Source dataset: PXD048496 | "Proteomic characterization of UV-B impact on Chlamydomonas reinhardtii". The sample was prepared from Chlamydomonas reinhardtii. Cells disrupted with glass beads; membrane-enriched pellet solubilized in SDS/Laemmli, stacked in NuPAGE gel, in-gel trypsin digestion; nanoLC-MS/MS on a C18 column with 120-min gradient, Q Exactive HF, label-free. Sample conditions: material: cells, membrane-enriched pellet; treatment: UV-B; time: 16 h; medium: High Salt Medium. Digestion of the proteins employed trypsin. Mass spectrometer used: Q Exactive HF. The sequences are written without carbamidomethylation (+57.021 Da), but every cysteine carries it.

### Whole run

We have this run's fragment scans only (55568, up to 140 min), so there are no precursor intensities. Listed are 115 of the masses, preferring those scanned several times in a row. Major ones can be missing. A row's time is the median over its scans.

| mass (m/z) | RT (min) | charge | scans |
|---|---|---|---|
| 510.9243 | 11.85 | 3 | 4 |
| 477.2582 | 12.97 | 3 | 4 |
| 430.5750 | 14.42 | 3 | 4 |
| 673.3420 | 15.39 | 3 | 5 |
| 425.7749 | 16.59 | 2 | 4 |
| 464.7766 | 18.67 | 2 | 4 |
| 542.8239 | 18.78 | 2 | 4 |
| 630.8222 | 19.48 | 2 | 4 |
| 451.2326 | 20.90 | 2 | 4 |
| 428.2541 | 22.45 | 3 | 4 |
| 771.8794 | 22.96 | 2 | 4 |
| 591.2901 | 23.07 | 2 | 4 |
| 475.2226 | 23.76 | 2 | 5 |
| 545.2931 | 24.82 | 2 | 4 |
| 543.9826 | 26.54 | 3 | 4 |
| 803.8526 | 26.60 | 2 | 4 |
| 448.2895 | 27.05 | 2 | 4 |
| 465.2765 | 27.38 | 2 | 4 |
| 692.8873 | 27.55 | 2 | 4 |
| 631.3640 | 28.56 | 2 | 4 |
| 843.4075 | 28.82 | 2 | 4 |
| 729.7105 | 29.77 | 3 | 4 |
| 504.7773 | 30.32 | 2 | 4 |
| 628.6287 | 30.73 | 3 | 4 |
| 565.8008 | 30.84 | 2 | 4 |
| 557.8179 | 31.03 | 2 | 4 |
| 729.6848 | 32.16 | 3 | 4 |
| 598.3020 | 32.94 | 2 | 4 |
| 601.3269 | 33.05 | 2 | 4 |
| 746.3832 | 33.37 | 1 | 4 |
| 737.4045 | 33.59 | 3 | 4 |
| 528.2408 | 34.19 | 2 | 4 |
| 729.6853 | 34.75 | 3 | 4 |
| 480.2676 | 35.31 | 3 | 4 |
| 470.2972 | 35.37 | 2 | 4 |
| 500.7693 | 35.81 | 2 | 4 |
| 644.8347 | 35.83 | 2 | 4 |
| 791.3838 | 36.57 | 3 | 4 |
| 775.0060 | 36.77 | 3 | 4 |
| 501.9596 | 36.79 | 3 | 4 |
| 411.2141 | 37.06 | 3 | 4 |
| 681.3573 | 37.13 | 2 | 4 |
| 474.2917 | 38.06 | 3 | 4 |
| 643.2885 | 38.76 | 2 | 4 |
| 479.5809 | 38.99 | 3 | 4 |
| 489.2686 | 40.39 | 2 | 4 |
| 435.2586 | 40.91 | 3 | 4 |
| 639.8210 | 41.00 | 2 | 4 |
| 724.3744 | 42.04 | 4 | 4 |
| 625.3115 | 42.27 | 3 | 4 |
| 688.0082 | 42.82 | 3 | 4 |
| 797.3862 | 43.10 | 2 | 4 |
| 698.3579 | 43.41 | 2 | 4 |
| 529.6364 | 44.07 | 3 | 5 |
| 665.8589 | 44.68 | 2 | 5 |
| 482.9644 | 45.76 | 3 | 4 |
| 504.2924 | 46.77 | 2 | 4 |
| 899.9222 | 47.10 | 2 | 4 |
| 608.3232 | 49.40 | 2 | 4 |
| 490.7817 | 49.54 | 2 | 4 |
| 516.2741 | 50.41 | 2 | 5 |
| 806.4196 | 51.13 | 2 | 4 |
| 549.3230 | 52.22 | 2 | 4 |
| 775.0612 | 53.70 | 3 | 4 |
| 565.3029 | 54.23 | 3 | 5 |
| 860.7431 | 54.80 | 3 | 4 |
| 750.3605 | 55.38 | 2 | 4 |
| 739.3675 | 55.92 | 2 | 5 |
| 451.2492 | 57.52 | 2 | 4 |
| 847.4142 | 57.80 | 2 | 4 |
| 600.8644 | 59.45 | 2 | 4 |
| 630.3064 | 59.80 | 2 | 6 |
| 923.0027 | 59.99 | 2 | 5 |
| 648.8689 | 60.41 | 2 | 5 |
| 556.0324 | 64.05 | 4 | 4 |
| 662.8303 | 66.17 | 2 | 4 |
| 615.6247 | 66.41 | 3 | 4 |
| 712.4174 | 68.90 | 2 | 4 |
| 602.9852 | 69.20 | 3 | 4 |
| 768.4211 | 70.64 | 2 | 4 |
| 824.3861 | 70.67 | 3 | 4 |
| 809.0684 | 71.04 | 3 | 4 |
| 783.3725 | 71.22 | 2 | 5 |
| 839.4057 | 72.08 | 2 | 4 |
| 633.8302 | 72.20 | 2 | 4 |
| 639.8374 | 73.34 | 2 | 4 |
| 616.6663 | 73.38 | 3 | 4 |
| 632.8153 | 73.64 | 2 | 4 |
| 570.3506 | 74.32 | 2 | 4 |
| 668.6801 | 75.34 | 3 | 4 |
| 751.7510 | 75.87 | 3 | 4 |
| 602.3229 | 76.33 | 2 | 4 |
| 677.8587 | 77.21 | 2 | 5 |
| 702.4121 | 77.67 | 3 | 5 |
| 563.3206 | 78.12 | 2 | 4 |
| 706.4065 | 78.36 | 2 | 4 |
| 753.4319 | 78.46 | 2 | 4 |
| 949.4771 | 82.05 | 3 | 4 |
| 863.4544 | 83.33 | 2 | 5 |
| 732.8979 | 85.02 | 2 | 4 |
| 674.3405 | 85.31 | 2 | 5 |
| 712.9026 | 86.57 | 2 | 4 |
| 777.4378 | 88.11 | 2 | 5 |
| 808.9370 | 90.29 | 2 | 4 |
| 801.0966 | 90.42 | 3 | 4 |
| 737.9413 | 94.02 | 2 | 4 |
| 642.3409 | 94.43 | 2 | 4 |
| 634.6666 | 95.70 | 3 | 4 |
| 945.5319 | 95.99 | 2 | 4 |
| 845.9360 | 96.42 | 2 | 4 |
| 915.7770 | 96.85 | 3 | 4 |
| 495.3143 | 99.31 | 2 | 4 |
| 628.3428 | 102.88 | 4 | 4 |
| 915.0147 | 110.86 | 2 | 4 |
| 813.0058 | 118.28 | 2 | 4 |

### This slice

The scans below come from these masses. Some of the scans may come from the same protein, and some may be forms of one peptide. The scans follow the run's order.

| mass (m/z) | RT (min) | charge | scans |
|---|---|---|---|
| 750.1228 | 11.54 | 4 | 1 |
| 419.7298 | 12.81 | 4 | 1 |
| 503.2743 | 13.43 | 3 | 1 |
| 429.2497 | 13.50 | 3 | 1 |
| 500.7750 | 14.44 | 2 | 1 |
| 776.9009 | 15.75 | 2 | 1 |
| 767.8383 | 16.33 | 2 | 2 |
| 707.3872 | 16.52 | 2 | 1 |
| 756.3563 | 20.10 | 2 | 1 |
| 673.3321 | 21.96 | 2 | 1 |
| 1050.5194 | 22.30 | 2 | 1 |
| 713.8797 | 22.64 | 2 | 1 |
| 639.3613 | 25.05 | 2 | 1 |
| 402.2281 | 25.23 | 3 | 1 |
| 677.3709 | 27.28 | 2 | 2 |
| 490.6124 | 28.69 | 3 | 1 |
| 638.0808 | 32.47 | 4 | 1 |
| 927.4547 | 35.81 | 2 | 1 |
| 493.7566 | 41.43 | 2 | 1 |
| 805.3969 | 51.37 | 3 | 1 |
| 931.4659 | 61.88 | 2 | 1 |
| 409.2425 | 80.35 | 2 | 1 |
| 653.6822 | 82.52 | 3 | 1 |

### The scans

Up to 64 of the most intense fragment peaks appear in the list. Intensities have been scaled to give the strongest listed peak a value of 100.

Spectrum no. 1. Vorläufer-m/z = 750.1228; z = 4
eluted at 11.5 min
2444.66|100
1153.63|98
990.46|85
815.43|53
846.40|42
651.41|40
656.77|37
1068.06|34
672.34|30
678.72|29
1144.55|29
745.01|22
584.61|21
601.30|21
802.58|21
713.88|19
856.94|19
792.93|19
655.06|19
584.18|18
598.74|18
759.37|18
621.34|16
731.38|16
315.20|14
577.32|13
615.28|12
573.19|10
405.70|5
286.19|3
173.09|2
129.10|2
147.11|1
Best hit: RAASSAGASSSGPGAASGAAGGASPLQGGGGSGKPAK, 90%
Source protein: Uncharacterized protein (CHLRE_12g510000v5, A0A2K3D2N5)
Fragment ions:
2444.66|100 "?"
1153.63|98 "y13"
990.46|85 "b12"
815.43|53 "y10"
846.40|42 "b10"
651.41|40 "?"
656.77|37 "?"
1068.06|34 "?"
672.34|30 "b8"
678.72|29 "?"
1144.55|29 "b14"
745.01|22 "?"
584.61|21 "?"
601.30|21 "b7"
802.58|21 "?"
713.88|19 "?"
856.94|19 "?"
792.93|19 "?"
655.06|19 "?"
584.18|18 "?"
598.74|18 "?"
759.37|18 "b9"
621.34|16 "?"
731.38|16 "a9"
315.20|14 "y3"
577.32|13 "y13^2+"
615.28|12 "?"
573.19|10 "?"
405.70|5 "?"
286.19|3 "?"
173.09|2 "?"
129.10|2 "y1-H2O"
147.11|1 "y1"

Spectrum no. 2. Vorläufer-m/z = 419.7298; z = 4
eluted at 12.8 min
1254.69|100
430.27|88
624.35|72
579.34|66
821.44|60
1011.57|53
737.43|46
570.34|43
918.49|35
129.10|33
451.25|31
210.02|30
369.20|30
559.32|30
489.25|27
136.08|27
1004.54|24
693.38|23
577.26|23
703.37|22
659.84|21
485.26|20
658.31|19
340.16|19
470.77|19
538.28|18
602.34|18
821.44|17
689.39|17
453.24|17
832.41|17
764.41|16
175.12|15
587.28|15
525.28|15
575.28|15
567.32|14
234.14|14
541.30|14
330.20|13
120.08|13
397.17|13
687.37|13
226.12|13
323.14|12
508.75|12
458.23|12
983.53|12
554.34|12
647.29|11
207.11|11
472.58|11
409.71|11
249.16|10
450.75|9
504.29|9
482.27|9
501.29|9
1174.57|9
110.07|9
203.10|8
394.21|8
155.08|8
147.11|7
Best hit: KKGEPFAPGANPLHGR, 99%
Source protein: formate C-acetyltransferase (CHLRE_01g044800v5, A0A2K3E7P1)
Fragment ions:
1254.69|100 "?"
430.27|88 "?"
624.35|72 "?"
579.34|66 "y5"
821.44|60 "?"
1011.57|53 "?"
737.43|46 "?"
570.34|43 "?"
918.49|35 "y9"
129.10|33 "b2^2+"
451.25|31 "?"
210.02|30 "?"
369.20|30 "y3"
559.32|30 "?"
489.25|27 "?"
136.08|27 "?"
1004.54|24 "?"
693.38|23 "y6"
577.26|23 "?"
703.37|22 "?"
659.84|21 "?"
485.26|20 "?"
658.31|19 "?"
340.16|19 "internal PGAN"
470.77|19 "?"
538.28|18 "?"
602.34|18 "?"
821.44|17 "y8"
689.39|17 "?"
453.24|17 "?"
832.41|17 "?"
764.41|16 "y7"
175.12|15 "y1"
587.28|15 "?"
525.28|15 "?"
575.28|15 "?"
567.32|14 "?"
234.14|14 "?"
541.30|14 "?"
330.20|13 "?"
120.08|13 "imm F"
397.17|13 "?"
687.37|13 "b6"
226.12|13 "internal APG"
323.14|12 "?"
508.75|12 "?"
458.23|12 "?"
983.53|12 "b10"
554.34|12 "?"
647.29|11 "?"
207.11|11 "?"
472.58|11 "?"
409.71|11 "?"
249.16|10 "?"
450.75|9 "?"
504.29|9 "?"
482.27|9 "?"
501.29|9 "?"
1174.57|9 "?"
110.07|9 "imm H"
203.10|8 "?"
394.21|8 "?"
155.08|8 "?"
147.11|7 "?"
Likely also present: M[+15.9949]KETAEAYLGHPVSK [z=4] - y1 147.11, y2 234.14, y4 430.27, y5 567.32, b5 577.26, y6 624.35, y7 737.43

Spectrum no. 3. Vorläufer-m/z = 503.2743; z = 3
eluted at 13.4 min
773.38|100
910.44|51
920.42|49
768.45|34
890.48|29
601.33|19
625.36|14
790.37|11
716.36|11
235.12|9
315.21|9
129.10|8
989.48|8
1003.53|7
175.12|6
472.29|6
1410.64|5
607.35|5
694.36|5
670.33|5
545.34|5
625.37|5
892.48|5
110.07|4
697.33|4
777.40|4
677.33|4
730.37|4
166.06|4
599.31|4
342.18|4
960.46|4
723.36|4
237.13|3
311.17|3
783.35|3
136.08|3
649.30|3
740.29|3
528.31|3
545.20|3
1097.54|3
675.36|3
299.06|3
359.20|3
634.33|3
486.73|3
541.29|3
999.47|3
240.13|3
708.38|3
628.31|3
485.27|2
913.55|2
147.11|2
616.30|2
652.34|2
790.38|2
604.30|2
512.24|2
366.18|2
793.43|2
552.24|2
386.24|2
Best hit: TTAEPVAAAAPAAAPAK, 90%
Source protein: Rubisco LSMT substrate-binding domain-containing protein (CHLRE_09g388500v5, A0A2K3DDP1)
Fragment ions:
773.38|100 "?"
910.44|51 "?"
920.42|49 "?"
768.45|34 "?"
890.48|29 "?"
601.33|19 "?"
625.36|14 "?"
790.37|11 "?"
716.36|11 "?"
235.12|9 "?"
315.21|9 "y3"
129.10|8 "y1-H2O"
989.48|8 "?"
1003.53|7 "?"
175.12|6 "?"
472.29|6 "?"
1410.64|5 "?"
607.35|5 "?"
694.36|5 "?"
670.33|5 "b7"
545.34|5 "?"
625.37|5 "y7"
892.48|5 "y11-NH3"
110.07|4 "?"
697.33|4 "?"
777.40|4 "?"
677.33|4 "?"
730.37|4 "?"
166.06|4 "?"
599.31|4 "b6"
342.18|4 "?"
960.46|4 "?"
723.36|4 "b8-H2O"
237.13|3 "?"
311.17|3 "?"
783.35|3 "?"
136.08|3 "?"
649.30|3 "?"
740.29|3 "?"
528.31|3 "y6"
545.20|3 "?"
1097.54|3 "?"
675.36|3 "?"
299.06|3 "?"
359.20|3 "?"
634.33|3 "?"
486.73|3 "?"
541.29|3 "?"
999.47|3 "?"
240.13|3 "?"
708.38|3 "?"
628.31|3 "?"
485.27|2 "?"
913.55|2 "?"
147.11|2 "y1"
616.30|2 "?"
652.34|2 "b7-H2O"
790.38|2 "?"
604.30|2 "?"
512.24|2 "?"
366.18|2 "?"
793.43|2 "?"
552.24|2 "?"
386.24|2 "y4"

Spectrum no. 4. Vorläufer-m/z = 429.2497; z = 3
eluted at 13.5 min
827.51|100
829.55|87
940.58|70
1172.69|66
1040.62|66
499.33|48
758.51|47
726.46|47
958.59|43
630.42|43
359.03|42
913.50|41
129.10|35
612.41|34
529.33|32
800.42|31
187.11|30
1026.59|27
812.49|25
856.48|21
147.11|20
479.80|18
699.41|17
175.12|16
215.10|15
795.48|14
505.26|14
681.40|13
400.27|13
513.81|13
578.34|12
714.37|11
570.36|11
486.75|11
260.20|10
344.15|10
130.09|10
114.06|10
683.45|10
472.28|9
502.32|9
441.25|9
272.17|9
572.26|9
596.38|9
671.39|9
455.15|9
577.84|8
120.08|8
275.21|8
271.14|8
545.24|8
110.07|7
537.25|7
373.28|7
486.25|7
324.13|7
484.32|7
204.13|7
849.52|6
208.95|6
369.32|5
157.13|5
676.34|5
Best hit: [+42.0106]-ADVEAKKEIIK, 99%
Source protein: adenine phosphoribosyltransferase (CHLRE_17g704850v5, A8IPS8)
Fragment ions:
827.51|100 "?"
829.55|87 "y7"
940.58|70 "y8-H2O"
1172.69|66 "y10"
1040.62|66 "y9-NH3"
499.33|48 "?"
758.51|47 "y6"
726.46|47 "?"
958.59|43 "y8"
630.42|43 "y5"
359.03|42 "?"
913.50|41 "?"
129.10|35 "y1-H2O"
612.41|34 "y5-H2O"
529.33|32 "y9^2+"
800.42|31 "?"
187.11|30 "internal DV-CO"
1026.59|27 "?"
812.49|25 "?"
856.48|21 "?"
147.11|20 "y1"
479.80|18 "y8^2+"
699.41|17 "?"
175.12|16 "?"
215.10|15 "internal DV"
795.48|14 "?"
505.26|14 "b9-NH3^2+"
681.40|13 "?"
400.27|13 "?"
513.81|13 "?"
578.34|12 "y10-NH3^2+"
714.37|11 "?"
570.36|11 "?"
486.75|11 "?"
260.20|10 "y2"
344.15|10 "internal DVE"
130.09|10 "y1-NH3"
114.06|10 "b1"
683.45|10 "?"
472.28|9 "?"
502.32|9 "y4"
441.25|9 "?"
272.17|9 "?"
572.26|9 "?"
596.38|9 "?"
671.39|9 "?"
455.15|9 "?"
577.84|8 "y10-H2O^2+"
120.08|8 "?"
275.21|8 "?"
271.14|8 "?"
545.24|8 "?"
110.07|7 "?"
537.25|7 "?"
373.28|7 "y3"
486.25|7 "?"
324.13|7 "?"
484.32|7 "y4-H2O"
204.13|7 "?"
849.52|6 "?"
208.95|6 "?"
369.32|5 "?"
157.13|5 "?"
676.34|5 "?"

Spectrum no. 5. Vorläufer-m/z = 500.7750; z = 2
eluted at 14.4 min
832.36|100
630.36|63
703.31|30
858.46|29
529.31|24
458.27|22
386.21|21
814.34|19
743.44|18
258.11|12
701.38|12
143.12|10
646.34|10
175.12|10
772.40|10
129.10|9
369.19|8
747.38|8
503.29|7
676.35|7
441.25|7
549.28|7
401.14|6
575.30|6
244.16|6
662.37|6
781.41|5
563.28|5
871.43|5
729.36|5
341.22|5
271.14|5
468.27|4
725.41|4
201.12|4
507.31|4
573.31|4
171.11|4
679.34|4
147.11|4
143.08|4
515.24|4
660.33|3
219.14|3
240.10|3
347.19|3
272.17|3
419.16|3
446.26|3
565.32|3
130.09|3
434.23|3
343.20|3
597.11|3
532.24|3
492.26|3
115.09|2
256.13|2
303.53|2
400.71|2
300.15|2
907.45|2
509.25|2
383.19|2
Best hit: AADLTAPSVR, 99%
Source protein: PDZ domain-containing protein (CHLRE_12g498500v5, A0A2K3D3G2)
Fragment ions:
832.36|100 "?"
630.36|63 "y6"
703.31|30 "?"
858.46|29 "y8"
529.31|24 "y5"
458.27|22 "y4"
386.21|21 "?"
814.34|19 "?"
743.44|18 "y7"
258.11|12 "b3"
701.38|12 "?"
143.12|10 "?"
646.34|10 "?"
175.12|10 "y1"
772.40|10 "?"
129.10|9 "?"
369.19|8 "?"
747.38|8 "?"
503.29|7 "?"
676.35|7 "?"
441.25|7 "y4-NH3"
549.28|7 "?"
401.14|6 "?"
575.30|6 "?"
244.16|6 "?"
662.37|6 "?"
781.41|5 "?"
563.28|5 "?"
871.43|5 "?"
729.36|5 "?"
341.22|5 "?"
271.14|5 "?"
468.27|4 "?"
725.41|4 "?"
201.12|4 "?"
507.31|4 "?"
573.31|4 "?"
171.11|4 "?"
679.34|4 "?"
147.11|4 "?"
143.08|4 "b2"
515.24|4 "?"
660.33|3 "?"
219.14|3 "?"
240.10|3 "b3-H2O"
347.19|3 "?"
272.17|3 "?"
419.16|3 "?"
446.26|3 "?"
565.32|3 "?"
130.09|3 "?"
434.23|3 "?"
343.20|3 "?"
597.11|3 "?"
532.24|3 "?"
492.26|3 "precursor-NH3^2+"
115.09|2 "a2"
256.13|2 "internal APS"
303.53|2 "?"
400.71|2 "?"
300.15|2 "internal ADL"
907.45|2 "?"
509.25|2 "?"
383.19|2 "?"

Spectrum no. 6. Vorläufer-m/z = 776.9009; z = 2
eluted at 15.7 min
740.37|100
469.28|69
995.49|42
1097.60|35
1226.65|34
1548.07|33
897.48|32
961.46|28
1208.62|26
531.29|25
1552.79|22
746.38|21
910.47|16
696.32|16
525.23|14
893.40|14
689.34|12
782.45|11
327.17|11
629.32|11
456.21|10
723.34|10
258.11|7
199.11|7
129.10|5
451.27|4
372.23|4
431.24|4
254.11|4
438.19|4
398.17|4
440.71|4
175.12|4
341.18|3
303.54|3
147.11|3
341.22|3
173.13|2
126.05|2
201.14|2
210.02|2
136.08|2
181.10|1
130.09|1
Best hit: [+27.9949]-AVQESIDANKPPGAK, 85%
Source protein: Ribosomal protein (CHLRE_02g088900v5, A8I8Z4)
Fragment ions:
740.37|100 "?"
469.28|69 "y5"
995.49|42 "?"
1097.60|35 "y11"
1226.65|34 "?"
1548.07|33 "?"
897.48|32 "y9"
961.46|28 "?"
1208.62|26 "y12-H2O"
531.29|25 "?"
1552.79|22 "precursor"
746.38|21 "?"
910.47|16 "?"
696.32|16 "?"
525.23|14 "b5-H2O"
893.40|14 "?"
689.34|12 "?"
782.45|11 "y8"
327.17|11 "b3"
629.32|11 "?"
456.21|10 "b4"
723.34|10 "?"
258.11|7 "?"
199.11|7 "b2"
129.10|5 "y1-H2O"
451.27|4 "?"
372.23|4 "y4"
431.24|4 "?"
254.11|4 "?"
438.19|4 "?"
398.17|4 "?"
440.71|4 "?"
175.12|4 "?"
341.18|3 "?"
303.54|3 "?"
147.11|3 "y1"
341.22|3 "?"
173.13|2 "?"
126.05|2 "?"
201.14|2 "?"
210.02|2 "?"
136.08|2 "?"
181.10|1 "b2-H2O"
130.09|1 "y1-NH3"

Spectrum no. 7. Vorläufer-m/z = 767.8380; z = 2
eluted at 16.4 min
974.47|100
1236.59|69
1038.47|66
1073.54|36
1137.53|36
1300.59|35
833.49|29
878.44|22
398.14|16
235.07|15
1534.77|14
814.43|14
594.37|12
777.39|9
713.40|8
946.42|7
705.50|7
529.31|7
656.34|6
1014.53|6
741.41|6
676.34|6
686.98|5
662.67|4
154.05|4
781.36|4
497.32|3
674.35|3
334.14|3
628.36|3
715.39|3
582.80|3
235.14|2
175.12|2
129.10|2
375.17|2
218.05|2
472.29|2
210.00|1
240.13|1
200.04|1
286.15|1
Best hit: SM[+15.9949]YVCTTM[+15.9949]GPSLR, 99%
Source protein: Ribosomal protein (CHLRE_02g088900v5, A8I8Z4)
Fragment ions:
974.47|100 "y9-CH4SO"
1236.59|69 "y11-CH4SO"
1038.47|66 "y9"
1073.54|36 "y10-CH4SO"
1137.53|36 "y10"
1300.59|35 "y11"
833.49|29 "?"
878.44|22 "y8"
398.14|16 "b3"
235.07|15 "b2"
1534.77|14 "?"
814.43|14 "y8-CH4SO"
594.37|12 "?"
777.39|9 "y7"
713.40|8 "?"
946.42|7 "?"
705.50|7 "?"
529.31|7 "y5"
656.34|6 "?"
1014.53|6 "?"
741.41|6 "?"
676.34|6 "y6"
686.98|5 "?"
662.67|4 "?"
154.05|4 "?"
781.36|4 "?"
497.32|3 "?"
674.35|3 "?"
334.14|3 "b3-CH4SO"
628.36|3 "?"
715.39|3 "?"
582.80|3 "?"
235.14|2 "?"
175.12|2 "y1"
129.10|2 "?"
375.17|2 "?"
218.05|2 "?"
472.29|2 "y4"
210.00|1 "?"
240.13|1 "?"
200.04|1 "?"
286.15|1 "?"

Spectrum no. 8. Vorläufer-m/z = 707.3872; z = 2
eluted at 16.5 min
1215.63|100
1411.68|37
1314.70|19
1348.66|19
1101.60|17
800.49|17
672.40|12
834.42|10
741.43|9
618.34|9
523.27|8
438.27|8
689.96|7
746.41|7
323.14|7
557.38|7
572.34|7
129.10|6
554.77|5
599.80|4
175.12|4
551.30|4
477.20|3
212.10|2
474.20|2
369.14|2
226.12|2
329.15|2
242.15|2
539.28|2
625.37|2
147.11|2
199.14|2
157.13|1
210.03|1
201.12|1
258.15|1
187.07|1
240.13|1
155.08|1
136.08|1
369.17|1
Best hit: VVGGDADKDVAVLR, 99%
Source protein: PDZ domain-containing protein (CHLRE_12g498500v5, A0A2K3D3G2)
Fragment ions:
1215.63|100 "y12"
1411.68|37 "?"
1314.70|19 "y13"
1348.66|19 "?"
1101.60|17 "y10"
800.49|17 "y7"
672.40|12 "y6"
834.42|10 "?"
741.43|9 "?"
618.34|9 "?"
523.27|8 "?"
438.27|8 "?"
689.96|7 "?"
746.41|7 "?"
323.14|7 "?"
557.38|7 "y5"
572.34|7 "?"
129.10|6 "?"
554.77|5 "?"
599.80|4 "?"
175.12|4 "y1"
551.30|4 "y10^2+"
477.20|3 "?"
212.10|2 "?"
474.20|2 "?"
369.14|2 "?"
226.12|2 "?"
329.15|2 "internal VGGD"
242.15|2 "?"
539.28|2 "?"
625.37|2 "?"
147.11|2 "?"
199.14|2 "b2"
157.13|1 "?"
210.03|1 "?"
201.12|1 "?"
258.15|1 "?"
187.07|1 "internal DA"
240.13|1 "?"
155.08|1 "?"
136.08|1 "?"
369.17|1 "?"

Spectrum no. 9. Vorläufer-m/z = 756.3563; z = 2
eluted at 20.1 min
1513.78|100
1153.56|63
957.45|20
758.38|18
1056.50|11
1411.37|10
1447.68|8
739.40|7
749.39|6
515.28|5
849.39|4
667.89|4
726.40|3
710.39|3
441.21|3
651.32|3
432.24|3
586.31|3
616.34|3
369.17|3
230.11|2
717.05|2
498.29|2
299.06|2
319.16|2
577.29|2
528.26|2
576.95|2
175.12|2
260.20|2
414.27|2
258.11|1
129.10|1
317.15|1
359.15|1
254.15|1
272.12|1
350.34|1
Best hit: TGAEPVYQENFTR, 90%
Source protein: Uncharacterized protein (CHLRE_16g676550v5, A0A2K3CVC7)
Fragment ions:
1513.78|100 "?"
1153.56|63 "y9"
957.45|20 "y7"
758.38|18 "?"
1056.50|11 "y8"
1411.37|10 "?"
1447.68|8 "?"
739.40|7 "?"
749.39|6 "?"
515.28|5 "?"
849.39|4 "?"
667.89|4 "?"
726.40|3 "?"
710.39|3 "?"
441.21|3 "?"
651.32|3 "?"
432.24|3 "?"
586.31|3 "?"
616.34|3 "?"
369.17|3 "?"
230.11|2 "b3"
717.05|2 "?"
498.29|2 "?"
299.06|2 "?"
319.16|2 "?"
577.29|2 "y9^2+"
528.26|2 "?"
576.95|2 "?"
175.12|2 "y1"
260.20|2 "?"
414.27|2 "?"
258.11|1 "internal GAE"
129.10|1 "?"
317.15|1 "?"
359.15|1 "b4"
254.15|1 "?"
272.12|1 "?"
350.34|1 "?"

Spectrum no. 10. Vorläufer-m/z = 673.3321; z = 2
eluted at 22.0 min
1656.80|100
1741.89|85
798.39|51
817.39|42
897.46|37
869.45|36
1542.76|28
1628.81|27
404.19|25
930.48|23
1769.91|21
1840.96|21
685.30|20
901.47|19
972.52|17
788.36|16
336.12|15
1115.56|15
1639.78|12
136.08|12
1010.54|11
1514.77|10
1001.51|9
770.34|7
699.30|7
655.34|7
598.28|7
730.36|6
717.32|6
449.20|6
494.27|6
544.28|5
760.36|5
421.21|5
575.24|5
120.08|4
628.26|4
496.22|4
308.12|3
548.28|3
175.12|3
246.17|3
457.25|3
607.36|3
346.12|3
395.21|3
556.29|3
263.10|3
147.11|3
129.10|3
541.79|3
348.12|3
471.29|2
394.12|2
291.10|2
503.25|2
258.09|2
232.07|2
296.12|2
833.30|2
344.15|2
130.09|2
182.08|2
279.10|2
Best hit: AAARSSWSAAPDR, 25%
Source protein: Chorein N-terminal domain-containing protein (CHLRE_17g727600v5, A0A2K3CQQ3), if the peptide is right
Fragment ions:
1656.80|100 "?"
1741.89|85 "?"
798.39|51 "?"
817.39|42 "b8"
897.46|37 "?"
869.45|36 "?"
1542.76|28 "?"
1628.81|27 "?"
404.19|25 "?"
930.48|23 "?"
1769.91|21 "?"
1840.96|21 "?"
685.30|20 "?"
901.47|19 "?"
972.52|17 "?"
788.36|16 "?"
336.12|15 "?"
1115.56|15 "?"
1639.78|12 "?"
136.08|12 "?"
1010.54|11 "?"
1514.77|10 "?"
1001.51|9 "?"
770.34|7 "?"
699.30|7 "?"
655.34|7 "?"
598.28|7 "?"
730.36|6 "b7"
717.32|6 "?"
449.20|6 "?"
494.27|6 "?"
544.28|5 "b6"
760.36|5 "?"
421.21|5 "?"
575.24|5 "?"
120.08|4 "?"
628.26|4 "?"
496.22|4 "?"
308.12|3 "?"
548.28|3 "?"
175.12|3 "y1"
246.17|3 "?"
457.25|3 "b5"
607.36|3 "?"
346.12|3 "?"
395.21|3 "?"
556.29|3 "?"
263.10|3 "?"
147.11|3 "?"
129.10|3 "?"
541.79|3 "?"
348.12|3 "?"
471.29|2 "?"
394.12|2 "?"
291.10|2 "?"
503.25|2 "?"
258.09|2 "?"
232.07|2 "?"
296.12|2 "?"
833.30|2 "?"
344.15|2 "?"
130.09|2 "?"
182.08|2 "?"
279.10|2 "?"
Likely also present: ACNAISWSPQGR [z=2] - b2 232.07, b3 346.12, y8 930.48, y9 1001.51, y10 1115.56

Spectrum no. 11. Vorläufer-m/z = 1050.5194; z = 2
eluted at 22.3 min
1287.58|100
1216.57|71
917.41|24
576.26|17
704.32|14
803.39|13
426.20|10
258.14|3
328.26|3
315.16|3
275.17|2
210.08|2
Best hit: AGISNLTGVAGNQNVQGEDQK, 90%
Source protein: fructose-bisphosphatase (CHLRE_12g510650v5, A8IKQ0)
Fragment ions:
1287.58|100 "y12"
1216.57|71 "y11"
917.41|24 "?"
576.26|17 "y5"
704.32|14 "y6"
803.39|13 "y7"
426.20|10 "b5-NH3"
258.14|3 "y2-NH3"
328.26|3 "?"
315.16|3 "?"
275.17|2 "y2"
210.08|2 "?"

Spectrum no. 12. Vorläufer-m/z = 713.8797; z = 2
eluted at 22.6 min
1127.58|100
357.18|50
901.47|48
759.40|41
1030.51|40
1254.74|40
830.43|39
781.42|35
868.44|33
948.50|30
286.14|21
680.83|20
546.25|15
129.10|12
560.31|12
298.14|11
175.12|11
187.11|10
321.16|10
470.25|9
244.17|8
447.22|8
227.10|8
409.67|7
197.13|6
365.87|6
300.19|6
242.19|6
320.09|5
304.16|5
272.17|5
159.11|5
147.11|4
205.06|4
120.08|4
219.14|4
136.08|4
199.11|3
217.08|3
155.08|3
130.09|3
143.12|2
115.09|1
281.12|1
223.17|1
Best hit: SVLPEAAGAAGADAVK, 99%
Source protein: Cytosolic Fe-S cluster assembly factor NBP35 (NBP35, A0A2K3D1T4)
Fragment ions:
1127.58|100 "y13"
357.18|50 "internal ADAV"
901.47|48 "y11"
759.40|41 "y9"
1030.51|40 "y12"
1254.74|40 "?"
830.43|39 "y10"
781.42|35 "?"
868.44|33 "?"
948.50|30 "?"
286.14|21 "internal DAV"
680.83|20 "?"
546.25|15 "?"
129.10|12 "y1-H2O"
560.31|12 "y6"
298.14|11 "internal PEA"
175.12|11 "?"
187.11|10 "b2"
321.16|10 "?"
470.25|9 "?"
244.17|8 "?"
447.22|8 "?"
227.10|8 "internal PE"
409.67|7 "?"
197.13|6 "?"
365.87|6 "?"
300.19|6 "b3"
242.19|6 "?"
320.09|5 "?"
304.16|5 "?"
272.17|5 "?"
159.11|5 "a2"
147.11|4 "y1"
205.06|4 "?"
120.08|4 "?"
219.14|4 "?"
136.08|4 "?"
199.11|3 "internal PE-CO"
217.08|3 "?"
155.08|3 "?"
130.09|3 "y1-NH3"
143.12|2 "?"
115.09|1 "?"
281.12|1 "?"
223.17|1 "?"

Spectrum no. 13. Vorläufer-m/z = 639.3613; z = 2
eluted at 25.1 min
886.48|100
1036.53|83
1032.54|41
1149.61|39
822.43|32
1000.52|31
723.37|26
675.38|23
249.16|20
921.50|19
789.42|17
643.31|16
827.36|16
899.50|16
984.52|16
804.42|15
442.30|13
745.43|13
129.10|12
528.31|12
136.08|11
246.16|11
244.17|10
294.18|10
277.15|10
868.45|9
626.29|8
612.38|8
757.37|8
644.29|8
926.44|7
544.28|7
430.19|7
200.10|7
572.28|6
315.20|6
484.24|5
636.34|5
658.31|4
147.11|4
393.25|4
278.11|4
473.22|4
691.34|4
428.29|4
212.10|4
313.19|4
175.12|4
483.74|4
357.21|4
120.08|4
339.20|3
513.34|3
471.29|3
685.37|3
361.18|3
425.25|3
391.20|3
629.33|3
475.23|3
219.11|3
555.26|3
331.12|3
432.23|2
Best hit: KLDVVSNEVFK, 99%
Source protein: fructose-bisphosphatase (CHLRE_12g510650v5, A8IKQ0)
Fragment ions:
886.48|100 "?"
1036.53|83 "y9"
1032.54|41 "?"
1149.61|39 "y10"
822.43|32 "y7"
1000.52|31 "?"
723.37|26 "y6"
675.38|23 "?"
249.16|20 "?"
921.50|19 "y8"
789.42|17 "?"
643.31|16 "?"
827.36|16 "?"
899.50|16 "?"
984.52|16 "?"
804.42|15 "y7-H2O"
442.30|13 "?"
745.43|13 "?"
129.10|12 "y1-H2O"
528.31|12 "?"
136.08|11 "?"
246.16|11 "?"
244.17|10 "?"
294.18|10 "y2"
277.15|10 "y2-NH3"
868.45|9 "b8-NH3"
626.29|8 "?"
612.38|8 "?"
757.37|8 "?"
644.29|8 "?"
926.44|7 "?"
544.28|7 "?"
430.19|7 "internal VSNE"
200.10|7 "?"
572.28|6 "?"
315.20|6 "?"
484.24|5 "?"
636.34|5 "y5"
658.31|4 "?"
147.11|4 "y1"
393.25|4 "y3"
278.11|4 "?"
473.22|4 "?"
691.34|4 "?"
428.29|4 "?"
212.10|4 "?"
313.19|4 "?"
175.12|4 "?"
483.74|4 "?"
357.21|4 "b3"
120.08|4 "imm F"
339.20|3 "b3-H2O"
513.34|3 "?"
471.29|3 "?"
685.37|3 "?"
361.18|3 "?"
425.25|3 "?"
391.20|3 "?"
629.33|3 "?"
475.23|3 "?"
219.11|3 "?"
555.26|3 "?"
331.12|3 "internal SNE"
432.23|2 "?"
Likely also present: IYNPNFGGVAPK [z=2] - y2 244.17, y3 315.20, b3 391.20, y5 471.29, y6 528.31, y7 675.38, y8 789.42, y9 886.48, y10 1000.52

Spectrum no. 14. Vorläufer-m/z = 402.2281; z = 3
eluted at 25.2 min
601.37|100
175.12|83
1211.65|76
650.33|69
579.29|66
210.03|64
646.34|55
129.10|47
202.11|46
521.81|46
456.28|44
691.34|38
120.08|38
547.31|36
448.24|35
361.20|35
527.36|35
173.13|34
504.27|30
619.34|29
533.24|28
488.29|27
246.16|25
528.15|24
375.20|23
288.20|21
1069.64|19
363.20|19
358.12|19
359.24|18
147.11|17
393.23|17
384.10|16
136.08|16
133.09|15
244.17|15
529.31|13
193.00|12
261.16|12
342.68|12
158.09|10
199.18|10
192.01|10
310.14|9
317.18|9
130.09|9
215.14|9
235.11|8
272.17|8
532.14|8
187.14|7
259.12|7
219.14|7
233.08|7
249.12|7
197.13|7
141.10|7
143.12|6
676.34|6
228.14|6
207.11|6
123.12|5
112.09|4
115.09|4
Best hit: KIDVVAGFEAR, 99%
Source protein: adenine phosphoribosyltransferase (CHLRE_17g704850v5, A8IPS8)
Fragment ions:
601.37|100 "?"
175.12|83 "y1"
1211.65|76 "?"
650.33|69 "y6"
579.29|66 "y5"
210.03|64 "?"
646.34|55 "?"
129.10|47 "?"
202.11|46 "?"
521.81|46 "?"
456.28|44 "b4"
691.34|38 "?"
120.08|38 "imm F"
547.31|36 "?"
448.24|35 "?"
361.20|35 "?"
527.36|35 "?"
173.13|34 "?"
504.27|30 "?"
619.34|29 "?"
533.24|28 "?"
488.29|27 "?"
246.16|25 "y2"
528.15|24 "?"
375.20|23 "y3"
288.20|21 "?"
1069.64|19 "?"
363.20|19 "?"
358.12|19 "?"
359.24|18 "?"
147.11|17 "?"
393.23|17 "?"
384.10|16 "?"
136.08|16 "?"
133.09|15 "?"
244.17|15 "?"
529.31|13 "?"
193.00|12 "?"
261.16|12 "?"
342.68|12 "?"
158.09|10 "y1-NH3"
199.18|10 "?"
192.01|10 "?"
310.14|9 "?"
317.18|9 "?"
130.09|9 "?"
215.14|9 "?"
235.11|8 "?"
272.17|8 "?"
532.14|8 "?"
187.14|7 "?"
259.12|7 "?"
219.14|7 "?"
233.08|7 "?"
249.12|7 "?"
197.13|7 "?"
141.10|7 "?"
143.12|6 "?"
676.34|6 "?"
228.14|6 "internal VAG"
207.11|6 "?"
123.12|5 "?"
112.09|4 "imm R-NH3"
115.09|4 "?"

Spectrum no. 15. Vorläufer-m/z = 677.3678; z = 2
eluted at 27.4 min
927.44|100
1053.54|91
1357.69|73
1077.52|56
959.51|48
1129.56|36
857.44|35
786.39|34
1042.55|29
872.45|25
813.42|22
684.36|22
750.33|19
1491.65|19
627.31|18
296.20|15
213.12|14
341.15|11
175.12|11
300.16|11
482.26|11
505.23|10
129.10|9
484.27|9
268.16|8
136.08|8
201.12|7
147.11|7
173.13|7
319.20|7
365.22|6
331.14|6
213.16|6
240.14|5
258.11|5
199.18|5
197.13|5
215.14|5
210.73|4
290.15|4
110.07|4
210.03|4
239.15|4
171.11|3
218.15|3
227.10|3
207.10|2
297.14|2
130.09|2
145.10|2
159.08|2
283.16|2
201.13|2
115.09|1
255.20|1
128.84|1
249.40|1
Best hit: VTLLDQTTYTAK, 99%
Source protein: PDZ domain-containing protein (CHLRE_12g498500v5, A0A2K3D3G2)
Fragment ions:
927.44|100 "y8"
1053.54|91 "?"
1357.69|73 "?"
1077.52|56 "?"
959.51|48 "?"
1129.56|36 "?"
857.44|35 "?"
786.39|34 "?"
1042.55|29 "?"
872.45|25 "?"
813.42|22 "?"
684.36|22 "y6"
750.33|19 "?"
1491.65|19 "?"
627.31|18 "?"
296.20|15 "b3-H2O"
213.12|14 "?"
341.15|11 "?"
175.12|11 "?"
300.16|11 "?"
482.26|11 "y4"
505.23|10 "?"
129.10|9 "y1-H2O"
484.27|9 "?"
268.16|8 "?"
136.08|8 "imm Y"
201.12|7 "b2"
147.11|7 "y1"
173.13|7 "a2"
319.20|7 "y3"
365.22|6 "?"
331.14|6 "?"
213.16|6 "?"
240.14|5 "?"
258.11|5 "?"
199.18|5 "?"
197.13|5 "?"
215.14|5 "?"
210.73|4 "?"
290.15|4 "?"
110.07|4 "?"
210.03|4 "?"
239.15|4 "?"
171.11|3 "?"
218.15|3 "y2"
227.10|3 "?"
207.10|2 "?"
297.14|2 "?"
130.09|2 "y1-NH3"
145.10|2 "?"
159.08|2 "?"
283.16|2 "?"
201.13|2 "?"
115.09|1 "?"
255.20|1 "?"
128.84|1 "?"
249.40|1 "?"

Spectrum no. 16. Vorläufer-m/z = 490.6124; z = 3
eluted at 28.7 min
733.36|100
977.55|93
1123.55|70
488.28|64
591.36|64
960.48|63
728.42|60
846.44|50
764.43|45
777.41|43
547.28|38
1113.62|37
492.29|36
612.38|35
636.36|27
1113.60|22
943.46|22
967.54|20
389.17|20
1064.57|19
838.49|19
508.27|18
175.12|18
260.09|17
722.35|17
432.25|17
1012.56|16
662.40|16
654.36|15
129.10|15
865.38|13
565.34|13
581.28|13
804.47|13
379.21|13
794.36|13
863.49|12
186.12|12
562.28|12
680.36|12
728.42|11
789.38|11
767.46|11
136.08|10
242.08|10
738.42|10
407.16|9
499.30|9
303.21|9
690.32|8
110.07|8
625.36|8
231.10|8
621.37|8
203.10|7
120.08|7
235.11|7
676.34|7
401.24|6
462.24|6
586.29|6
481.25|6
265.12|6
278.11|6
Best hit: LDKTGNLHVLFGR, 99%
Source protein: Ribosomal protein (CHLRE_02g088900v5, A8I8Z4)
Fragment ions:
733.36|100 "?"
977.55|93 "?"
1123.55|70 "?"
488.28|64 "?"
591.36|64 "y5"
960.48|63 "?"
728.42|60 "y6"
846.44|50 "?"
764.43|45 "?"
777.41|43 "?"
547.28|38 "?"
1113.62|37 "y10"
492.29|36 "y4"
612.38|35 "?"
636.36|27 "?"
1113.60|22 "?"
943.46|22 "?"
967.54|20 "?"
389.17|20 "?"
1064.57|19 "?"
838.49|19 "?"
508.27|18 "?"
175.12|18 "y1"
260.09|17 "?"
722.35|17 "?"
432.25|17 "?"
1012.56|16 "y9"
662.40|16 "?"
654.36|15 "?"
129.10|15 "?"
865.38|13 "?"
565.34|13 "?"
581.28|13 "?"
804.47|13 "?"
379.21|13 "y3"
794.36|13 "?"
863.49|12 "?"
186.12|12 "?"
562.28|12 "?"
680.36|12 "?"
728.42|11 "?"
789.38|11 "?"
767.46|11 "?"
136.08|10 "?"
242.08|10 "?"
738.42|10 "?"
407.16|9 "?"
499.30|9 "?"
303.21|9 "?"
690.32|8 "?"
110.07|8 "imm H"
625.36|8 "?"
231.10|8 "?"
621.37|8 "y11^2+"
203.10|7 "?"
120.08|7 "imm F"
235.11|7 "?"
676.34|7 "?"
401.24|6 "?"
462.24|6 "?"
586.29|6 "?"
481.25|6 "b9-NH3^2+"
265.12|6 "?"
278.11|6 "?"

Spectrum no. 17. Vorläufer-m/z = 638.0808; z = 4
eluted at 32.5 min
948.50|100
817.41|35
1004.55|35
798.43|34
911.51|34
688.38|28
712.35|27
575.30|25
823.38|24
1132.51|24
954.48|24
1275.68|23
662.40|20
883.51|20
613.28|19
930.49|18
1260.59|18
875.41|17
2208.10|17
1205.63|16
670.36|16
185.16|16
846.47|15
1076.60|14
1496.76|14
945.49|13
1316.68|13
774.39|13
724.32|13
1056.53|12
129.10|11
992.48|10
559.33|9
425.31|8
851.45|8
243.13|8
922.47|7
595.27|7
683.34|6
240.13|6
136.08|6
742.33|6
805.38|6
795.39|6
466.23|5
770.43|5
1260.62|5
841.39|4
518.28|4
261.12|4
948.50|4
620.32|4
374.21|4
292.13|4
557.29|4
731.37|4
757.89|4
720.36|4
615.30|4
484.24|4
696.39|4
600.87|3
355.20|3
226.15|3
Best hit: VLEPKEEEVYQEKPYIGKEEL, 99%
Source protein: 40S ribosomal protein S3 (CHLRE_02g102250v5, A0A2K3E2C7)
Fragment ions:
948.50|100 "?"
817.41|35 "y20^3+"
1004.55|35 "?"
798.43|34 "y13^2+"
911.51|34 "?"
688.38|28 "y6"
712.35|27 "internal PKEEEV"
575.30|25 "y5"
823.38|24 "?"
1132.51|24 "?"
954.48|24 "b8"
1275.68|23 "?"
662.40|20 "?"
883.51|20 "?"
613.28|19 "internal PKEEE"
930.49|18 "y8-H2O"
1260.59|18 "?"
875.41|17 "?"
2208.10|17 "y18"
1205.63|16 "y10"
670.36|16 "?"
185.16|16 "a2"
846.47|15 "?"
1076.60|14 "y9"
1496.76|14 "y12"
945.49|13 "?"
1316.68|13 "y11-NH3"
774.39|13 "?"
724.32|13 "?"
1056.53|12 "?"
129.10|11 "?"
992.48|10 "?"
559.33|9 "internal PYIGK"
425.31|8 "?"
851.45|8 "y7"
243.13|8 "y2-H2O"
922.47|7 "b15-H2O^2+"
595.27|7 "?"
683.34|6 "?"
240.13|6 "?"
136.08|6 "imm Y"
742.33|6 "?"
805.38|6 "?"
795.39|6 "?"
466.23|5 "?"
770.43|5 "?"
1260.62|5 "?"
841.39|4 "?"
518.28|4 "y4"
261.12|4 "?"
948.50|4 "y8"
620.32|4 "?"
374.21|4 "internal PYI"
292.13|4 "?"
557.29|4 "y5-H2O"
731.37|4 "?"
757.89|4 "?"
720.36|4 "?"
615.30|4 "?"
484.24|4 "internal EPKE"
696.39|4 "b6"
600.87|3 "?"
355.20|3 "internal EPK"
226.15|3 "?"

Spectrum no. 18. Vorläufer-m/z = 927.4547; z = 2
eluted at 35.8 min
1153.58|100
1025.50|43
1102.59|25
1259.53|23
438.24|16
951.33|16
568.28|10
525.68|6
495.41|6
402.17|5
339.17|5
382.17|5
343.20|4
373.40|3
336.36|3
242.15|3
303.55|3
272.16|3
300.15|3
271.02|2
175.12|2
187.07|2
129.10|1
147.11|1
Best hit: not identified

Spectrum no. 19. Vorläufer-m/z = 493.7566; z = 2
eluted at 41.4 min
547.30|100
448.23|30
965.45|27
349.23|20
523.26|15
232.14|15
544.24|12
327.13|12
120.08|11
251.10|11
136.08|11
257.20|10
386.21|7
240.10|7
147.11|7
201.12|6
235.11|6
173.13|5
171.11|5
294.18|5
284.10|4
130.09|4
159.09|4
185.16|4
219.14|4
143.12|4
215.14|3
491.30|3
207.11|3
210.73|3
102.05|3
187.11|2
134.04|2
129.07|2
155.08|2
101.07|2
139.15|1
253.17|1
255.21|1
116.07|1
Best hit: [-17.0265]-QQSIVSWR, 80%
Source protein: Rubisco LSMT substrate-binding domain-containing protein (CHLRE_09g388500v5, A0A2K3DDP1), if the peptide is right
Fragment ions:
547.30|100 "y4"
448.23|30 "y3"
965.45|27 "?"
349.23|20 "?"
523.26|15 "?"
232.14|15 "?"
544.24|12 "?"
327.13|12 "b3"
120.08|11 "?"
251.10|11 "?"
136.08|11 "?"
257.20|10 "?"
386.21|7 "?"
240.10|7 "b2"
147.11|7 "?"
201.12|6 "internal SI"
235.11|6 "?"
173.13|5 "internal SI-CO"
171.11|5 "?"
294.18|5 "?"
284.10|4 "?"
130.09|4 "?"
159.09|4 "imm W"
185.16|4 "?"
219.14|4 "?"
143.12|4 "?"
215.14|3 "?"
491.30|3 "?"
207.11|3 "?"
210.73|3 "?"
102.05|3 "?"
187.11|2 "internal VS"
134.04|2 "?"
129.07|2 "?"
155.08|2 "?"
101.07|2 "imm Q"
139.15|1 "?"
253.17|1 "?"
255.21|1 "?"
116.07|1 "?"

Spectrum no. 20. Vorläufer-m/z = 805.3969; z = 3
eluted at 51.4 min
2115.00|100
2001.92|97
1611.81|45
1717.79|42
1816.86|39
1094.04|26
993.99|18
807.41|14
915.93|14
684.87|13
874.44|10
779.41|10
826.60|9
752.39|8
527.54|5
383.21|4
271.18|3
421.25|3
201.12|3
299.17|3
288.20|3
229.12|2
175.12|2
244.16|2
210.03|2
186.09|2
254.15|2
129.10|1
Best hit: DIAGAAVVGPLPERECENDVFR, 85%; else EPSLRSFGGSSFGGICALCAALR selected as M+1, 10%
The evidence is split between these peptides.
Source protein: DUF155 domain-containing protein (CHLRE_08g374950v5, A0A2K3DHM3)
Fragment ions for the leading candidate:
2115.00|100 "y19"
2001.92|97 "?"
1611.81|45 "?"
1717.79|42 "y14"
1816.86|39 "y15"
1094.04|26 "?"
993.99|18 "y17^2+"
807.41|14 "?"
915.93|14 "?"
684.87|13 "?"
874.44|10 "?"
779.41|10 "?"
826.60|9 "?"
752.39|8 "?"
527.54|5 "?"
383.21|4 "internal PER"
271.18|3 "?"
421.25|3 "y3"
201.12|3 "a2"
299.17|3 "internal GAAV"
288.20|3 "?"
229.12|2 "b2"
175.12|2 "y1"
244.16|2 "?"
210.03|2 "?"
186.09|2 "?"
254.15|2 "internal VGP"
129.10|1 "?"

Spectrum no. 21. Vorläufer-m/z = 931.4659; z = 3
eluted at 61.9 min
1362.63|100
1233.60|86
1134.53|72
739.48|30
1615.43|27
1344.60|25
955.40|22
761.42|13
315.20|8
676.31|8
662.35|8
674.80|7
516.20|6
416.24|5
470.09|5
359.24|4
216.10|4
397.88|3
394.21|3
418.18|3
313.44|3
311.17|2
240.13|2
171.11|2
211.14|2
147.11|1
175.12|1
Best hit: no confident match

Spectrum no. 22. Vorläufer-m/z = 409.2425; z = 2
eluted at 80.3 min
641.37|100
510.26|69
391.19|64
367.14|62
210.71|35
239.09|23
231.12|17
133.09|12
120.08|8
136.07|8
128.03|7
Best hit: unassigned

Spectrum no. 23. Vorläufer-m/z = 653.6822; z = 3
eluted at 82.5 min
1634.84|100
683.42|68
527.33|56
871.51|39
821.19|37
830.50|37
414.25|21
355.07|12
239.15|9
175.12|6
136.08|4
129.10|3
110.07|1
Best hit: GGGGSTTQLLEQFGVLAPAR, 90%
Source protein: Rubisco LSMT substrate-binding domain-containing protein (CHLRE_09g388500v5, A0A2K3DDP1)
Fragment ions:
1634.84|100 "?"
683.42|68 "y7"
527.33|56 "y5"
871.51|39 "?"
821.19|37 "?"
830.50|37 "y8"
414.25|21 "y4"
355.07|12 "?"
239.15|9 "?"
175.12|6 "y1"
136.08|4 "?"
129.10|3 "?"
110.07|1 "?"

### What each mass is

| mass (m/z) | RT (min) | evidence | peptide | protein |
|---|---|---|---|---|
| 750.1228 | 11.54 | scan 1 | RAASSAGASSSGPGAASGAAGGASPLQGGGGSGKPAK | Uncharacterized protein (A0A2K3D2N5) |
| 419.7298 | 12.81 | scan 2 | KKGEPFAPGANPLHGR | formate C-acetyltransferase (A0A2K3E7P1) |
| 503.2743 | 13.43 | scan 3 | TTAEPVAAAAPAAAPAK | Rubisco LSMT substrate-binding domain-containing protein (A0A2K3DDP1) |
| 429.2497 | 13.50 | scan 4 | [+42.0106]-ADVEAKKEIIK | adenine phosphoribosyltransferase (A8IPS8) |
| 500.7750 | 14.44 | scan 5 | AADLTAPSVR | PDZ domain-containing protein (A0A2K3D3G2) |
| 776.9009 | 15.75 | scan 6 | [+27.9949]-AVQESIDANKPPGAK | Ribosomal protein (A8I8Z4) |
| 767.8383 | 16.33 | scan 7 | SM[+15.9949]YVCTTM[+15.9949]GPSLR | Ribosomal protein (A8I8Z4) |
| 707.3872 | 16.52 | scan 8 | VVGGDADKDVAVLR | PDZ domain-containing protein (A0A2K3D3G2) |
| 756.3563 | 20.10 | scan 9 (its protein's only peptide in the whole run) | TGAEPVYQENFTR | Uncharacterized protein (A0A2K3CVC7) (rests on one peptide) |
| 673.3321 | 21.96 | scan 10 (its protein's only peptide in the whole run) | AAARSSWSAAPDR (only a guess) | Chorein N-terminal domain-containing protein (A0A2K3CQQ3), if the peptide is right (rests on one peptide) |
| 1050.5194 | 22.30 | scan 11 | AGISNLTGVAGNQNVQGEDQK | fructose-bisphosphatase (A8IKQ0) |
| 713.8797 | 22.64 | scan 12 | SVLPEAAGAAGADAVK | NBP35 |
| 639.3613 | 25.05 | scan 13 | KLDVVSNEVFK | fructose-bisphosphatase (A8IKQ0) |
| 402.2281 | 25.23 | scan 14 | KIDVVAGFEAR | adenine phosphoribosyltransferase (A8IPS8) |
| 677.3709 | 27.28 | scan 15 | VTLLDQTTYTAK | PDZ domain-containing protein (A0A2K3D3G2) |
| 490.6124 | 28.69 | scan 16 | LDKTGNLHVLFGR | Ribosomal protein (A8I8Z4) |
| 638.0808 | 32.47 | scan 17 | VLEPKEEEVYQEKPYIGKEEL | 40S ribosomal protein S3 (A0A2K3E2C7) |
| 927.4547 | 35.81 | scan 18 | not assigned | - |
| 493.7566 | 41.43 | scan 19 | [-17.0265]-QQSIVSWR (uncertain) | Rubisco LSMT substrate-binding domain-containing protein (A0A2K3DDP1), if the peptide is right |
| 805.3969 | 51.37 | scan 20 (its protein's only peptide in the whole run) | DIAGAAVVGPLPERECENDVFR | DUF155 domain-containing protein (A0A2K3DHM3) (rests on one peptide) |
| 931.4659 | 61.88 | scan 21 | not assigned | - |
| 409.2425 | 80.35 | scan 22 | not assigned | - |
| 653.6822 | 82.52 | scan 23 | GGGGSTTQLLEQFGVLAPAR | Rubisco LSMT substrate-binding domain-containing protein (A0A2K3DDP1) |

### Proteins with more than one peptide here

- Scans 3 and 23: 2 peptides of Rubisco LSMT substrate-binding domain-containing protein (CHLRE_09g388500v5, A0A2K3DDP1). These scans cover residues 366-382 and 472-491 of its 834 residues. Scan 19 may belong here too.
- Scans 4 and 14: 2 peptides of adenine phosphoribosyltransferase (CHLRE_17g704850v5, A8IPS8). These scans cover residues 2-12 and 56-66 of its 181 residues.
- Scans 5, 8 and 15: 3 peptides of PDZ domain-containing protein (CHLRE_12g498500v5, A0A2K3D3G2). These scans cover residues 79-88 and 189-214 of its 462 residues.
- Scans 6, 7 and 16: 3 peptides of Ribosomal protein (CHLRE_02g088900v5, A8I8Z4). These scans cover residues 225-237, 251-265 and 271-283 of its 297 residues.
- Scans 11 and 13: 2 peptides of fructose-bisphosphatase (CHLRE_12g510650v5, A8IKQ0). These scans cover residues 119-150 of its 415 residues.